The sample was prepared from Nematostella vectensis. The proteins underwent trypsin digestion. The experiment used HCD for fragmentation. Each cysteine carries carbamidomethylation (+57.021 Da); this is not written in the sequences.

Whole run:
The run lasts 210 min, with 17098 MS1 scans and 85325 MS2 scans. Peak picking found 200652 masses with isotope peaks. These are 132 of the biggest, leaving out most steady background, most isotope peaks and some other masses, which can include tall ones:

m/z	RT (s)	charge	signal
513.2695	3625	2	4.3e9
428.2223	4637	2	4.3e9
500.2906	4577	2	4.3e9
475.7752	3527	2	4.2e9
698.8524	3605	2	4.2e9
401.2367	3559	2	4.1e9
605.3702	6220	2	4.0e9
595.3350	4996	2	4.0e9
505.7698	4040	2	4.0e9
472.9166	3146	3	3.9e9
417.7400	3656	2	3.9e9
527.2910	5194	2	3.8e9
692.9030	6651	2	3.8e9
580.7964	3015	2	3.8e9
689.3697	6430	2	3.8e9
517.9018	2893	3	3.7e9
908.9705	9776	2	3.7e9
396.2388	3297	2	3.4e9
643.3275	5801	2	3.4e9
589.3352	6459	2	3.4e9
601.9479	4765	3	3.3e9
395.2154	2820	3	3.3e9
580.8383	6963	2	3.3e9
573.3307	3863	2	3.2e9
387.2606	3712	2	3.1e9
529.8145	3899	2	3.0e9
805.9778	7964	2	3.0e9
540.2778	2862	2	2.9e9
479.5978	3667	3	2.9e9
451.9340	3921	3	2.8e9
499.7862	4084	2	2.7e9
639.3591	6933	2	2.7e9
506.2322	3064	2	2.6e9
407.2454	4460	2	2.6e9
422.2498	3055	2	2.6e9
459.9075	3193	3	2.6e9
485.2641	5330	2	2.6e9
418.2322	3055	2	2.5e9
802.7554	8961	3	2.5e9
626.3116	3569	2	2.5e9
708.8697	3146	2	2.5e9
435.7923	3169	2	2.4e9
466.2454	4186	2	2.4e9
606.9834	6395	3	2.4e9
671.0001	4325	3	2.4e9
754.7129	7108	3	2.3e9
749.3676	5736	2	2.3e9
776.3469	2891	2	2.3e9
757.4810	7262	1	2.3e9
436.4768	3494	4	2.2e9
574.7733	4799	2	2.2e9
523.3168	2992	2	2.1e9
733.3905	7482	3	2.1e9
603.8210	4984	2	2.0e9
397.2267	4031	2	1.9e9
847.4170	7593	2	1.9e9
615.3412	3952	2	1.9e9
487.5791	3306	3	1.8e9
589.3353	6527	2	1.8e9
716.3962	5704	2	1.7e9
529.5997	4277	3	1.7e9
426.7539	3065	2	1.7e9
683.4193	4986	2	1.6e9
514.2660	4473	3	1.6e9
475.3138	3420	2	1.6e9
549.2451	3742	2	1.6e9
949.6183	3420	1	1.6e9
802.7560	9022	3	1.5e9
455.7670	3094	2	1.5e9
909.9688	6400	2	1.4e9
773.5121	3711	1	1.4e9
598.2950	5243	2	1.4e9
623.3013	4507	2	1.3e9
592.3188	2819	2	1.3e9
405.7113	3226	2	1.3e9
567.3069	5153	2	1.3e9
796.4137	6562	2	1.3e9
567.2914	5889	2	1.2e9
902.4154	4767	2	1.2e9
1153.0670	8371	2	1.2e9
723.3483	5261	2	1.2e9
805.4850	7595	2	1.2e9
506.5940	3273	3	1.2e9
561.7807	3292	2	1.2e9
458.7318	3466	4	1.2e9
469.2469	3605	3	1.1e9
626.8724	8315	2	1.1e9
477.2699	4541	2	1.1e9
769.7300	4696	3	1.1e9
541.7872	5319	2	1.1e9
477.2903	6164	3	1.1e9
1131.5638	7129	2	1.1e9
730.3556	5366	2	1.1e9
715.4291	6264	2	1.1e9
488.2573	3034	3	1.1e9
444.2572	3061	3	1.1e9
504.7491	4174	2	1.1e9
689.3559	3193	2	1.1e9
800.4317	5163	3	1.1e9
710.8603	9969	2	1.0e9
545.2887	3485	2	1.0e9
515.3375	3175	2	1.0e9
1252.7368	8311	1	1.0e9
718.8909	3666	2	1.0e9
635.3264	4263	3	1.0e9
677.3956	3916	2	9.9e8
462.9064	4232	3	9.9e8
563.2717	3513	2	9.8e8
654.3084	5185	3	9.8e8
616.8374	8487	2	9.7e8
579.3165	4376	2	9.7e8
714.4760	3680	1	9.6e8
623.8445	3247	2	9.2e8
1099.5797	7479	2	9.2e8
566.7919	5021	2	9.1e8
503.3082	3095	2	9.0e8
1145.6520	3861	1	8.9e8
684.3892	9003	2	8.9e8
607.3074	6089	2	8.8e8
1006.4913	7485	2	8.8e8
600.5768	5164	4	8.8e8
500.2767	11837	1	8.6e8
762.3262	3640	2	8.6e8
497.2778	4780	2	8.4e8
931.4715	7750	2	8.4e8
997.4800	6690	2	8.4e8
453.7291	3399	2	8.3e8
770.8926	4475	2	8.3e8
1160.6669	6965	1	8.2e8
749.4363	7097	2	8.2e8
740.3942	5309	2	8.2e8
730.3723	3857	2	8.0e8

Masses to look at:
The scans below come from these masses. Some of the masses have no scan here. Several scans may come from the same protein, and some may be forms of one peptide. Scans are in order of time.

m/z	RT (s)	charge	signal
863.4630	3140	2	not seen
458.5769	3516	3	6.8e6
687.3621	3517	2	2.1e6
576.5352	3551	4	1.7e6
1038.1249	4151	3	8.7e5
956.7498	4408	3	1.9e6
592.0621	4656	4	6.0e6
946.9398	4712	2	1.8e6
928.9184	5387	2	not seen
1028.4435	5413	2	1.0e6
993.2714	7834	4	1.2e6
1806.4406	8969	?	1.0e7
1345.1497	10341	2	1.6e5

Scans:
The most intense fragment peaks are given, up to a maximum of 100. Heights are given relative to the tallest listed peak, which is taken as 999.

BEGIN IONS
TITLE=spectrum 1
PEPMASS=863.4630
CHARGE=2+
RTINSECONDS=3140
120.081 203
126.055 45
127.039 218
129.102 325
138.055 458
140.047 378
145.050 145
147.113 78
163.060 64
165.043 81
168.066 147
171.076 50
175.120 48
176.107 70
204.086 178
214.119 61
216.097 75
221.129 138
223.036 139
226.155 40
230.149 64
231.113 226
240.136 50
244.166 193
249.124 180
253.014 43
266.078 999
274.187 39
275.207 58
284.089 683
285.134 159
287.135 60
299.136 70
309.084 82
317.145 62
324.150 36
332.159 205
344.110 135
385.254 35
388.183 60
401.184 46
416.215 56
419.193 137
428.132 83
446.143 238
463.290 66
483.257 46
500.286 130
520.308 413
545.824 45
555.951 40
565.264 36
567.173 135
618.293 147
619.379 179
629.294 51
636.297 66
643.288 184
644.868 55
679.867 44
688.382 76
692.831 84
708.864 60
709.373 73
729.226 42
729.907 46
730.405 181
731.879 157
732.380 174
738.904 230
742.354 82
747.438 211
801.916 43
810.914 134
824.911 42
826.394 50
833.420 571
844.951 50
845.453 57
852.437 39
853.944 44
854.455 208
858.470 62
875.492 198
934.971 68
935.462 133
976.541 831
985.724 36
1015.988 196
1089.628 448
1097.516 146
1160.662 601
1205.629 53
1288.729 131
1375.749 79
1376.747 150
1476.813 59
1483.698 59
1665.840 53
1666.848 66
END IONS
Putative peptide: FTTSQAITQQVGSTKK selected as M+1 (confidence 99%)
Peak assignments: 120.081 -> imm(F), 129.102 -> y1-H2O, 147.113 -> y1, 216.097 -> int(SQ), 221.129 -> a2, 230.149 -> int(TK), 231.113 -> b2-H2O, 249.124 -> b2, 275.207 -> y2, 287.135 -> int(SQA), 299.136 -> int(TSQ-H2O), 317.145 -> int(TSQ), 332.159 -> b3-H2O, 388.183 -> int(TSQA), 419.193 -> b4-H2O, 463.290 -> y4, 520.308 -> y5, 565.264 -> b5, 618.293 -> b6-H2O, 619.379 -> y6, 636.297 -> b6, 644.868 -> y12^2+, 679.867 -> y13-NH3^2+, 688.382 -> y13^2+, 729.907 -> y14-H2O^2+, 730.405 -> y7-NH3, 738.904 -> y14^2+, 747.438 -> y7, 853.944 -> precursor-H2O^2+, 854.455 -> precursor-NH3^2+, 858.470 -> y8-NH3, 875.492 -> y8, 976.541 -> y9, 1089.628 -> y10, 1160.662 -> y11, 1205.629 -> b11, 1288.729 -> y12, 1375.749 -> y13, 1376.747 -> y13 13C, 1476.813 -> y14

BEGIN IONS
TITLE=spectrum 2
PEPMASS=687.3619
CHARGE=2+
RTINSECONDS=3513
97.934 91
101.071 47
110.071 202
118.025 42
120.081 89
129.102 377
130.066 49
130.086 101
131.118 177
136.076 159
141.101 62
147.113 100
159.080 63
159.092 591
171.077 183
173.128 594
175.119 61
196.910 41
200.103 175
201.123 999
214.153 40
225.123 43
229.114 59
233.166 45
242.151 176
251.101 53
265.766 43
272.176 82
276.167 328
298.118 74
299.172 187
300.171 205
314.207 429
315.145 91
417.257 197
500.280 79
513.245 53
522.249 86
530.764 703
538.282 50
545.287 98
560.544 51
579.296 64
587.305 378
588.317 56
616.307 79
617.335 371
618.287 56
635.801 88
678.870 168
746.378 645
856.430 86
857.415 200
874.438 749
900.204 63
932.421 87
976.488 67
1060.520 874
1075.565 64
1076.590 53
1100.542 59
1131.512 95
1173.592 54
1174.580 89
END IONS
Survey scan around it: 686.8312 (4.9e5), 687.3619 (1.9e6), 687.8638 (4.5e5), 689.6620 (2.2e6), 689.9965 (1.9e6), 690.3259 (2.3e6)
Putative peptide: SLIWQEAENRK (confidence 99%)
Peak assignments: 101.071 -> imm(Q), 129.102 -> y1-H2O, 130.086 -> y1-NH3, 147.113 -> y1, 159.092 -> imm(W), 173.128 -> a2, 201.123 -> b2, 300.171 -> y5-H2O^2+, 314.207 -> b3, 315.145 -> int(WQ), 417.257 -> y3, 500.280 -> b4, 522.249 -> y8-NH3^2+, 530.764 -> y8^2+, 587.305 -> y9^2+, 617.335 -> y5, 746.378 -> y6, 856.430 -> y7-H2O, 857.415 -> y7-NH3, 874.438 -> y7, 1060.520 -> y8, 1173.592 -> y9

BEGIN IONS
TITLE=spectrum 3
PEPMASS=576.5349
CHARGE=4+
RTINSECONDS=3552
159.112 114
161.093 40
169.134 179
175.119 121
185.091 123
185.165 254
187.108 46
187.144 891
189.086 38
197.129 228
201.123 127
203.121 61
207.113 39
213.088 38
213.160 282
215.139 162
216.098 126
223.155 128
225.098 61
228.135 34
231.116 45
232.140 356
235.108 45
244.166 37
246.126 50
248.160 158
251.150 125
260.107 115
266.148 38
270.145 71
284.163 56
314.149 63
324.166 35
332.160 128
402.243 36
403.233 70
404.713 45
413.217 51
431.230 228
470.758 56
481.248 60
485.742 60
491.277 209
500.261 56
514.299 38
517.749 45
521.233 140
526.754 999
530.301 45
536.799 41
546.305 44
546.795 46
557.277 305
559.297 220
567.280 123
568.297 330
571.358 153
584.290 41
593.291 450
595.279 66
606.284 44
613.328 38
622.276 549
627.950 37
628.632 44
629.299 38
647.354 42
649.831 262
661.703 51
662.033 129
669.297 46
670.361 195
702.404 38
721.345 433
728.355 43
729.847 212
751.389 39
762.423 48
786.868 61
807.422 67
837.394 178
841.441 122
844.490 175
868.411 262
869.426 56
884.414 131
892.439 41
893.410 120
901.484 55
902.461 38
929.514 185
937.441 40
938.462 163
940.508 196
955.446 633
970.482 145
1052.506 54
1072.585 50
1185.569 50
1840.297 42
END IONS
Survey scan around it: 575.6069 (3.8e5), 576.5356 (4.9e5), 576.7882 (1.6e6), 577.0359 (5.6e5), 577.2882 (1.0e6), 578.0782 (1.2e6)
Putative peptide: TLTSVQTNCISQYHIGHTSR (confidence 99%)
Peak assignments: 175.119 -> y1, 187.144 -> a2, 197.129 -> b2-H2O, 215.139 -> b2, 324.166 -> y8^3+, 485.742 -> y8^2+, 500.261 -> y4, 557.277 -> y5, 584.290 -> y10-H2O^2+, 593.291 -> y10^2+, 649.831 -> y11^2+, 670.361 -> y6, 721.345 -> y12-NH3^2+, 729.847 -> y12^2+, 786.868 -> y13^2+, 807.422 -> y7, 837.394 -> y14^2+, 970.482 -> y8, 1185.569 -> y10

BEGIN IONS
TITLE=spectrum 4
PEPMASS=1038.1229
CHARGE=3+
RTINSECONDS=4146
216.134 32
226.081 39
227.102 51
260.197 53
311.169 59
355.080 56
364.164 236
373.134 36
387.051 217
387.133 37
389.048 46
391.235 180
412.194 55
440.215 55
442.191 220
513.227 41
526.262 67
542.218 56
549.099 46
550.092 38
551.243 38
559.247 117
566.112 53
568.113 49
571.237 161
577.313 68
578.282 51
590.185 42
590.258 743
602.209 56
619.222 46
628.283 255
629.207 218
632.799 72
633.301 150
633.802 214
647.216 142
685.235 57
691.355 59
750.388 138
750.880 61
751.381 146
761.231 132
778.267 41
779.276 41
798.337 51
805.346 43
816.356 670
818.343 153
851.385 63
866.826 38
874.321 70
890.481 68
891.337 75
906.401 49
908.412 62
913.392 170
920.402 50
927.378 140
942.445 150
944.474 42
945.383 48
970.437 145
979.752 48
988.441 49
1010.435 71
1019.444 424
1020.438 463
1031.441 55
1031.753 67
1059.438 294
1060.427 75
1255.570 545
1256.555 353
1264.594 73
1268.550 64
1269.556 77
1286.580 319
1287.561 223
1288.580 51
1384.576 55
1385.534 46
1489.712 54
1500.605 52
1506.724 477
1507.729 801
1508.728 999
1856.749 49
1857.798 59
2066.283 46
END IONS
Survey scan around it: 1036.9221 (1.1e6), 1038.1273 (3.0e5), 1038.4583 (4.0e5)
Putative peptide: DKSNNPWQSGTAPTQDEPVNEPEPECGK selected as M+1 (confidence 85%)
Peak assignments: 216.134 -> a2, 227.102 -> b2-NH3, 311.169 -> int(PVN), 364.164 -> y3, 373.134 -> int(QDE), 387.133 -> int(PEC), 412.194 -> int(PWQ), 440.215 -> int(EPVN), 442.191 -> int(PTQD), 542.218 -> b5-NH3, 559.247 -> b5, 571.237 -> y10-NH3^2+, 590.258 -> y5, 628.283 -> y11^2+, 798.337 -> y7-H2O, 805.346 -> y14-H2O^2+, 816.356 -> y7, 913.392 -> y16^2+, 920.402 -> b17-NH3^2+, 927.378 -> y8-H2O, 942.445 -> a8, 970.437 -> b8, 1019.444 -> y19-NH3^2+, 1059.438 -> y9, 1255.570 -> y11, 1268.550 -> b12-H2O, 1269.556 -> b12-NH3, 1286.580 -> b12

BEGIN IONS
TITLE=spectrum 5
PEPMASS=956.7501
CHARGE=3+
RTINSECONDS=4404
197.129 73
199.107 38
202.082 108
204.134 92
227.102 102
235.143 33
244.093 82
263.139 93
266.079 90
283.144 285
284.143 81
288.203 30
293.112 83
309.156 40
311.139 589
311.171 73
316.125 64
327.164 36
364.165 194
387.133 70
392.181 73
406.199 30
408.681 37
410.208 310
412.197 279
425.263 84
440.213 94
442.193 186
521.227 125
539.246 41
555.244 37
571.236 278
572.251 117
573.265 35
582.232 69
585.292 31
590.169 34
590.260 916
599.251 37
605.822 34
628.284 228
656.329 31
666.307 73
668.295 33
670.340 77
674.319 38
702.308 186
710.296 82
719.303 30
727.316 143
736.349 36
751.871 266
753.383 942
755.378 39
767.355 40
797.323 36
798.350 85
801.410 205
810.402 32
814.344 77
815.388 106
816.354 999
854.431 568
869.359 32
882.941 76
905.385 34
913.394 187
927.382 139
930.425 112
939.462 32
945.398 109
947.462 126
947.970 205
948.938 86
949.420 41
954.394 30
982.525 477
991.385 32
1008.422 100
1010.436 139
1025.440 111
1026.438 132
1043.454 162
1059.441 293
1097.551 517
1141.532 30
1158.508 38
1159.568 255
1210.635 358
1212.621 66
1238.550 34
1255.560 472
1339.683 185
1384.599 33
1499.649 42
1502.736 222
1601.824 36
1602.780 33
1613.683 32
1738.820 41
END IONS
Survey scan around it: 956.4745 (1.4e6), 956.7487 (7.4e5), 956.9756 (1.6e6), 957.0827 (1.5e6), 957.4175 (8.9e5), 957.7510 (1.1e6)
Putative peptide: SNNPWQSGTAPTQDEPVNEPEPECGK (confidence 99%)
Peak assignments: 202.082 -> b2, 204.134 -> y2, 309.156 -> int(PTQ-H2O), 311.171 -> int(PVN), 316.125 -> b3, 327.164 -> int(PTQ), 364.165 -> y3, 387.133 -> int(PEC), 408.681 -> y7^2+, 412.197 -> int(PWQ), 440.213 -> int(EPVN), 442.193 -> int(PTQD), 571.236 -> int(PTQDE), 572.251 -> y5-H2O, 582.232 -> b5-NH3, 590.260 -> y5, 599.251 -> b5, 628.284 -> y11^2+, 666.307 -> int(PVNEPE), 719.303 -> y6, 727.316 -> b6, 797.323 -> b7-NH3, 798.350 -> y7-H2O, 814.344 -> b7, 816.354 -> y7, 913.394 -> y16^2+, 927.382 -> y8-H2O, 945.398 -> y8, 1025.440 -> b10-H2O, 1026.438 -> b10-H2O 13C, 1043.454 -> b10, 1059.441 -> y9, 1158.508 -> y10, 1255.560 -> y11, 1384.599 -> y12, 1613.683 -> b15

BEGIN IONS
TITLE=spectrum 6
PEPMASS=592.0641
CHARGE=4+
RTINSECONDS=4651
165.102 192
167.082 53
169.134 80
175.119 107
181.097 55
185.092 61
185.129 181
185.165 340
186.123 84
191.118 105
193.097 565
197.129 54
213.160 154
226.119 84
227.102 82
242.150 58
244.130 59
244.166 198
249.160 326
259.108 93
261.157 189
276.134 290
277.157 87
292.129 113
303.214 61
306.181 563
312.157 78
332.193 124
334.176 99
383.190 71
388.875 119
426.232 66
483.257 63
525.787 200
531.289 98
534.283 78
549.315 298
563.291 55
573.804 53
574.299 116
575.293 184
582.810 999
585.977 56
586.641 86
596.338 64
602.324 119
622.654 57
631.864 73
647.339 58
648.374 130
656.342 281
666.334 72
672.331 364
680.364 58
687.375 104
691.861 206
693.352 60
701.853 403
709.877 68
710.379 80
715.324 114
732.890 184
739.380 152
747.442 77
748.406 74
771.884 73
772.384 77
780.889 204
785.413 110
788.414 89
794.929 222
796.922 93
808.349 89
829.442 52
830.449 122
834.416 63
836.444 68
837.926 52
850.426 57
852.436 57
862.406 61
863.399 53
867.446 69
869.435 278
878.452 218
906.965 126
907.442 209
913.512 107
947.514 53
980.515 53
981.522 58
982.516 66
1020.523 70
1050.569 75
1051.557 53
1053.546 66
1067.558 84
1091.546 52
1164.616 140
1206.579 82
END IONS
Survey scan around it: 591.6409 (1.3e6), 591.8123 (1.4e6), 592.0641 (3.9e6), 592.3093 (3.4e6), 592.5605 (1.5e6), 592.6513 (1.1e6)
Putative peptide: GKAPEIGSEIAFPSLQHAAQANK selected as M+1 (confidence 99%)
Peak assignments: 186.123 -> b2, 244.130 -> y2-NH3, 261.157 -> y2, 332.193 -> y3, 388.875 -> y11^3+, 426.232 -> int(KAPE), 483.257 -> b5, 531.289 -> y5, 534.283 -> y10^2+, 563.291 -> int(PSLQH), 573.804 -> y11-H2O^2+, 574.299 -> y11-NH3^2+, 582.810 -> y11^2+, 596.338 -> b6, 602.324 -> y6, 647.339 -> y12-H2O^2+, 656.342 -> y12^2+, 691.861 -> y13^2+, 739.380 -> y7, 748.406 -> y14^2+, 850.426 -> y8-NH3, 867.446 -> y8, 869.435 -> b9, 980.515 -> y9, 981.522 -> y9 13C, 982.516 -> b10, 1053.546 -> b11, 1067.558 -> y10, 1164.616 -> y11

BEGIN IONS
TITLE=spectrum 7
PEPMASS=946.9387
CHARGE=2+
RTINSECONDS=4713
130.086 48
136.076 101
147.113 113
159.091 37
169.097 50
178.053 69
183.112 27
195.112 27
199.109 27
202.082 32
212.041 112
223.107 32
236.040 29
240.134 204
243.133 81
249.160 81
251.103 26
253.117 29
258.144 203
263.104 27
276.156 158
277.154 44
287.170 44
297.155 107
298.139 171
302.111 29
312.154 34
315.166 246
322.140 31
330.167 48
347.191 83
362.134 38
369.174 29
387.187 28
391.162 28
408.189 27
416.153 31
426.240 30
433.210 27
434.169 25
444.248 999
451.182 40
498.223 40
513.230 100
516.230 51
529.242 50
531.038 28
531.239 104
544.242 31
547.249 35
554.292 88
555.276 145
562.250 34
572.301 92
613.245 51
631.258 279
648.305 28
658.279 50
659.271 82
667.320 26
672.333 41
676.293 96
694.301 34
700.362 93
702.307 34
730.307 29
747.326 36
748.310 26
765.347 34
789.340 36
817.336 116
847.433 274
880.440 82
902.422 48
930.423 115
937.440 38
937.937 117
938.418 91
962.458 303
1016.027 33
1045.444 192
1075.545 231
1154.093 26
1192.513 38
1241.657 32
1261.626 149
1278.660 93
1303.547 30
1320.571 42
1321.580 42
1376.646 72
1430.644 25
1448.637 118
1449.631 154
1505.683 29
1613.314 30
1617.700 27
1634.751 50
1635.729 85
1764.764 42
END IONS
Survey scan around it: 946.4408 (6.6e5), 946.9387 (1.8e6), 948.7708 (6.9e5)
Putative peptide: KEEEDWIDFQQPAEK selected as M+1 (confidence 99%)
Peak assignments: 130.086 -> y1-NH3, 147.113 -> y1, 159.091 -> imm(W), 169.097 -> int(PA), 240.134 -> b2-H2O, 258.144 -> b2, 263.104 -> int(DF), 276.156 -> y2, 297.155 -> int(QPA), 298.139 -> int(PAE), 302.111 -> int(DW), 330.167 -> y3-NH3, 347.191 -> y3, 369.174 -> b3-H2O, 387.187 -> b3, 391.162 -> int(DFQ), 426.240 -> y4-H2O, 444.248 -> y4, 498.223 -> b4-H2O, 516.230 -> b4, 544.242 -> int(EDWI), 554.292 -> y5-H2O, 555.276 -> y5-NH3, 572.301 -> y5, 613.245 -> b5-H2O, 631.258 -> b5, 700.362 -> y6, 789.340 -> a6, 817.336 -> b6, 847.433 -> y7, 902.422 -> a7, 930.423 -> b7, 937.440 -> precursor-H2O^2+, 937.937 -> precursor-NH3^2+, 962.458 -> y8, 1045.444 -> b8, 1075.545 -> y9, 1192.513 -> b9, 1261.626 -> y10, 1303.547 -> b10-NH3, 1320.571 -> b10, 1321.580 -> b10 13C, 1376.646 -> y11, 1430.644 -> b11-H2O, 1448.637 -> b11, 1449.631 -> b11 13C, 1505.683 -> y12, 1617.700 -> y13-NH3, 1634.751 -> y13

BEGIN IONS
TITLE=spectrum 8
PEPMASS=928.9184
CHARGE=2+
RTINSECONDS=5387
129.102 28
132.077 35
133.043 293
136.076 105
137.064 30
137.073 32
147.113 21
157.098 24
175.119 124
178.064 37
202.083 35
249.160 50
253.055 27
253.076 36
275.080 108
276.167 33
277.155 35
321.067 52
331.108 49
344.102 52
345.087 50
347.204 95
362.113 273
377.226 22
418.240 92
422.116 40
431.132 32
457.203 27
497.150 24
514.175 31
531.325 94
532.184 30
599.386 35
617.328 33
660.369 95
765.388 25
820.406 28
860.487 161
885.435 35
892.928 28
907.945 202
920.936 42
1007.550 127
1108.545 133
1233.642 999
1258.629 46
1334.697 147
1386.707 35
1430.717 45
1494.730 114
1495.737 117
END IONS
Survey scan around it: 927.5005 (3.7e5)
Putative peptide: NSCCTPEFTVELAATR selected as M+1 (confidence 99%)
Peak assignments: 133.043 -> imm(C(cam)), 175.119 -> y1, 202.083 -> b2, 276.167 -> y2, 321.067 -> int(CC), 344.102 -> b3-H2O, 345.087 -> b3-NH3, 347.204 -> y3, 362.113 -> b3, 418.240 -> y4, 422.116 -> int(CCT), 531.325 -> y5, 617.328 -> y11^2+, 660.369 -> y6, 860.487 -> y8, 1007.550 -> y9, 1233.642 -> y11, 1334.697 -> y12, 1494.730 -> y13, 1495.737 -> y13 13C

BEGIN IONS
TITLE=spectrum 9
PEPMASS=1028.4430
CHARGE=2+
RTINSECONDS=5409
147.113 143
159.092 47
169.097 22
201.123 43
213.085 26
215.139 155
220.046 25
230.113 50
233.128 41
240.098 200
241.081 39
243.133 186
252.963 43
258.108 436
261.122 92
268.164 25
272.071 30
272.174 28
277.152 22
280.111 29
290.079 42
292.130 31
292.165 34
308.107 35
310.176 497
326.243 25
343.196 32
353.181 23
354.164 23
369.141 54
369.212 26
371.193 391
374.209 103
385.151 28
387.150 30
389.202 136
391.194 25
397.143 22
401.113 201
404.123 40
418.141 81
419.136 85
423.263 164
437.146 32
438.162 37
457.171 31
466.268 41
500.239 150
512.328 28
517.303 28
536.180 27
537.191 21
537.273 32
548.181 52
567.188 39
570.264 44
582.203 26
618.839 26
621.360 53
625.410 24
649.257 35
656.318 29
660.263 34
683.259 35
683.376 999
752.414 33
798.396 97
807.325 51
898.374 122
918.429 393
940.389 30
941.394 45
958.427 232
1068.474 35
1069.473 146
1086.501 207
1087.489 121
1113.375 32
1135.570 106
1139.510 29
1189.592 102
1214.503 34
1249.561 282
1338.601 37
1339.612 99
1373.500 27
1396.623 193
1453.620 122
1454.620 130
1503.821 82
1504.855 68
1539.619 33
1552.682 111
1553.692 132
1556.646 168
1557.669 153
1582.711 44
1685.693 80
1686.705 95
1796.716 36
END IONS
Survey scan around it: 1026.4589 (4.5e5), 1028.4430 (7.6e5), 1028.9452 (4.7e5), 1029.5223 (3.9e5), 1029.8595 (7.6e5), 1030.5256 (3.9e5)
Putative peptide: IEQECFYQCDPYIYK (confidence 99%)
Peak assignments: 147.113 -> y1, 213.085 -> int(DP), 215.139 -> a2, 230.113 -> int(EQ-CO), 233.128 -> int(PY-CO), 240.098 -> int(EQ-H2O), 243.133 -> b2, 258.108 -> int(EQ), 261.122 -> int(PY), 272.071 -> int(EC-H2O), 277.152 -> int(YI), 280.111 -> int(CF-CO), 290.079 -> int(EC), 292.130 -> int(YQ), 292.165 -> y2-H2O, 308.107 -> int(CF), 310.176 -> y2, 343.196 -> a3, 353.181 -> b3-H2O, 354.164 -> b3-NH3, 369.141 -> int(EQE-H2O), 371.193 -> b3, 374.209 -> int(PYI), 387.150 -> int(EQE), 404.123 -> int(QCD), 418.141 -> int(QEC), 419.136 -> int(ECF-H2O), 423.263 -> y3, 437.146 -> int(ECF), 500.239 -> b4, 536.180 -> int(CDPY), 537.273 -> int(PYIY), 567.188 -> int(YQCD), 660.263 -> b5, 683.376 -> y5, 798.396 -> y6, 807.325 -> b6, 898.374 -> y13-H2O^2+, 941.394 -> y7-NH3, 958.427 -> y7, 1068.474 -> y8-H2O, 1069.473 -> y8-NH3, 1086.501 -> y8, 1249.561 -> y9, 1373.500 -> b10, 1396.623 -> y10, 1539.619 -> y11-NH3, 1556.646 -> y11, 1685.693 -> y12, 1686.705 -> y12 13C, 1796.716 -> y13-NH3

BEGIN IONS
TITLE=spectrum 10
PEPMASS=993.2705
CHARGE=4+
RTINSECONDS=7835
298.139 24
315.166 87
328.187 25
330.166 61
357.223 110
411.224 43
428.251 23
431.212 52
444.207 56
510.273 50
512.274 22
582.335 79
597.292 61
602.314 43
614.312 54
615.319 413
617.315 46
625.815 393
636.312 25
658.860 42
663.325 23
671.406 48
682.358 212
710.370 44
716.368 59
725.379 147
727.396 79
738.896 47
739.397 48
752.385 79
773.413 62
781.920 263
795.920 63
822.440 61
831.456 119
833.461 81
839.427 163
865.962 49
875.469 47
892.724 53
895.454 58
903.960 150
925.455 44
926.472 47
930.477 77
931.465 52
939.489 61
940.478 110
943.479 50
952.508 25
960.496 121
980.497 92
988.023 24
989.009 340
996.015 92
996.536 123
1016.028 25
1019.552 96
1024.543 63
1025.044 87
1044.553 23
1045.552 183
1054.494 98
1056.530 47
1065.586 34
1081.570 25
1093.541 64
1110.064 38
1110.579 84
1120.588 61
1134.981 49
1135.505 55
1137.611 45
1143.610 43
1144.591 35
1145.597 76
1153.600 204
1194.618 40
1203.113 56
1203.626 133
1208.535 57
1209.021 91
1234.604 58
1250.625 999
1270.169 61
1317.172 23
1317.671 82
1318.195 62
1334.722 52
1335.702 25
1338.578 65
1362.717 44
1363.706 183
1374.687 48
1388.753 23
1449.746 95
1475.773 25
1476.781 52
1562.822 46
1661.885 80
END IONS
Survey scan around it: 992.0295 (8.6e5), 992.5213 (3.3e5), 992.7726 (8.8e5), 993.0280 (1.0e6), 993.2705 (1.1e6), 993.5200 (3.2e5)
Putative peptide: SLRPAGPPGWTTLDLVSELGLESNIIPVNTSHPGATNR selected as M+3 (confidence 99%)
Peak assignments: 315.166 -> int(SNI), 328.187 -> int(DLV), 330.166 -> int(TLD), 357.223 -> b3, 428.251 -> int(SNII), 431.212 -> int(TTLD), 444.207 -> int(LESN), 510.273 -> b10^2+, 582.335 -> b6, 602.314 -> b12-H2O^2+, 615.319 -> y6, 625.815 -> y12^2+, 636.312 -> int(PVNTSH), 658.860 -> b13-H2O^2+, 682.358 -> y13^2+, 716.368 -> b14-H2O^2+, 725.379 -> b14^2+, 738.896 -> y14^2+, 739.397 -> y14^2+ 13C, 752.385 -> y7, 773.413 -> b15-NH3^2+, 781.920 -> b15^2+, 795.920 -> y15^2+, 822.440 -> b16-H2O^2+, 831.456 -> b16^2+, 833.461 -> b9, 839.427 -> y8, 865.962 -> b17-H2O^2+, 895.454 -> y17-NH3^2+, 903.960 -> y17^2+, 930.477 -> b18-H2O^2+, 939.489 -> b18^2+, 960.496 -> y18^2+, 980.497 -> y19-NH3^2+, 988.023 -> precursor-H2O^4+, 989.009 -> y19^2+, 996.015 -> b19^2+, 1016.028 -> b20-NH3^2+, 1019.552 -> b10, 1024.543 -> b20^2+, 1025.044 -> b20^2+ 13C, 1045.552 -> y20^2+, 1054.494 -> y10, 1110.064 -> y21^2+, 1120.588 -> b11, 1144.591 -> y22-H2O^2+, 1145.597 -> b22^2+, 1153.600 -> y22^2+, 1194.618 -> y23-NH3^2+, 1203.113 -> y23^2+, 1203.626 -> b12-H2O, 1250.625 -> y12, 1317.172 -> y25^2+, 1317.671 -> b13-NH3, 1334.722 -> b13, 1363.706 -> y13, 1449.746 -> b14, 1476.781 -> y14, 1562.822 -> b15, 1661.885 -> b16

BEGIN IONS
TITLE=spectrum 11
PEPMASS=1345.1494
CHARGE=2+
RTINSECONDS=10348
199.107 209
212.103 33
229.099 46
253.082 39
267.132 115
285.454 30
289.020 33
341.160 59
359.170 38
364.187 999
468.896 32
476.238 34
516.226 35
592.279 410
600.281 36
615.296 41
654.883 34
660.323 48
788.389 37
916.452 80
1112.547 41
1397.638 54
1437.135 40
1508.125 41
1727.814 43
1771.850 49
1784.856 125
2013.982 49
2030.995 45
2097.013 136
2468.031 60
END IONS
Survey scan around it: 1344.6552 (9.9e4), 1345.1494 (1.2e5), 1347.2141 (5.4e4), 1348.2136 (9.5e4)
Putative peptide: WTAMAVMLCLLENHTPNIPMPTF selected as M+2 (confidence 75%) or WTAMAVMLCLLEN(deam)HTPNIPMPTF selected as M+1 (confidence 10%)
Either deamidation, or the instrument picked a heavier isotope.
Peak assignments (first sequence): 199.107 -> int(TP), 212.103 -> int(PN), 229.099 -> int(PM), 267.132 -> y2, 341.160 -> b3-H2O, 359.170 -> b3, 364.187 -> y3, 592.279 -> y5, 660.323 -> b6, 916.452 -> y8, 1397.638 -> y12, 1771.850 -> b15

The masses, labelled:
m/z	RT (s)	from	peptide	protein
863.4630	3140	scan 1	FTTSQAITQQVGSTKK selected as M+1	Protein CDV3 homolog (A7SFV4)
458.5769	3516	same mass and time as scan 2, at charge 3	SLIWQEAENRK	ornithine carbamoyltransferase (A7RV06)
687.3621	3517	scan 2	SLIWQEAENRK	ornithine carbamoyltransferase (A7RV06)
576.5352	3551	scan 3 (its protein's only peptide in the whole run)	TLTSVQTNCISQYHIGHTSR	Protoporphyrinogen oxidase (A7S5R2) (rests on one peptide)
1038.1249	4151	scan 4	DKSNNPWQSGTAPTQDEPVNEPEPECGK selected as M+1	Protein CDV3 homolog (A7SFV4)
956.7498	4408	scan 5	SNNPWQSGTAPTQDEPVNEPEPECGK	Protein CDV3 homolog (A7SFV4)
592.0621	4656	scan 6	GKAPEIGSEIAFPSLQHAAQANK selected as M+1	Protein CDV3 homolog (A7SFV4)
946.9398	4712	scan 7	KEEEDWIDFQQPAEK selected as M+1	Protein CDV3 homolog (A7SFV4)
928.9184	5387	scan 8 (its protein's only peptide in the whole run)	NSCCTPEFTVELAATR selected as M+1	Folate receptor-like domain-containing protein (A7RXK6) (rests on one peptide)
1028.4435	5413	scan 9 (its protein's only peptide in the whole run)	IEQECFYQCDPYIYK	Folate receptor-like domain-containing protein (A7RXK6) (rests on one peptide)
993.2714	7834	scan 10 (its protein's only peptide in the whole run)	SLRPAGPPGWTTLDLVSELGLESNIIPVNTSHPGATNR selected as M+3	Protoporphyrinogen oxidase (A7S5R2) (rests on one peptide)
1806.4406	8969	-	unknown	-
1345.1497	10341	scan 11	WTAMAVMLCLLENHTPNIPMPTF selected as M+2 (uncertain)	ornithine carbamoyltransferase (A7RV06)

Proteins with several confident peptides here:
- Scans 1, 4, 5, 6 and 7: 5 peptides of Protein CDV3 homolog (NEMVEDRAFT_v1g244991, A7SFV4). These scans cover residues 23-38, 61-75, 115-142 and 171-193 of its 235 residues.
- Scans 2 and 11: 2 peptides of ornithine carbamoyltransferase (NEMVEDRAFT_v1g182282, A7RV06). These scans cover residues 336-369 of its 369 residues.
- Scans 3 and 10: 2 peptides of Protoporphyrinogen oxidase (NEMVEDRAFT_v1g207217, A7S5R2). These scans cover residues 67-104 and 420-439 of its 496 residues.
- Scans 8 and 9: 2 peptides of Folate receptor-like domain-containing protein (NEMVEDRAFT_v1g96929, A7RXK6). These scans cover residues 27-42 and 66-80 of its 178 residues.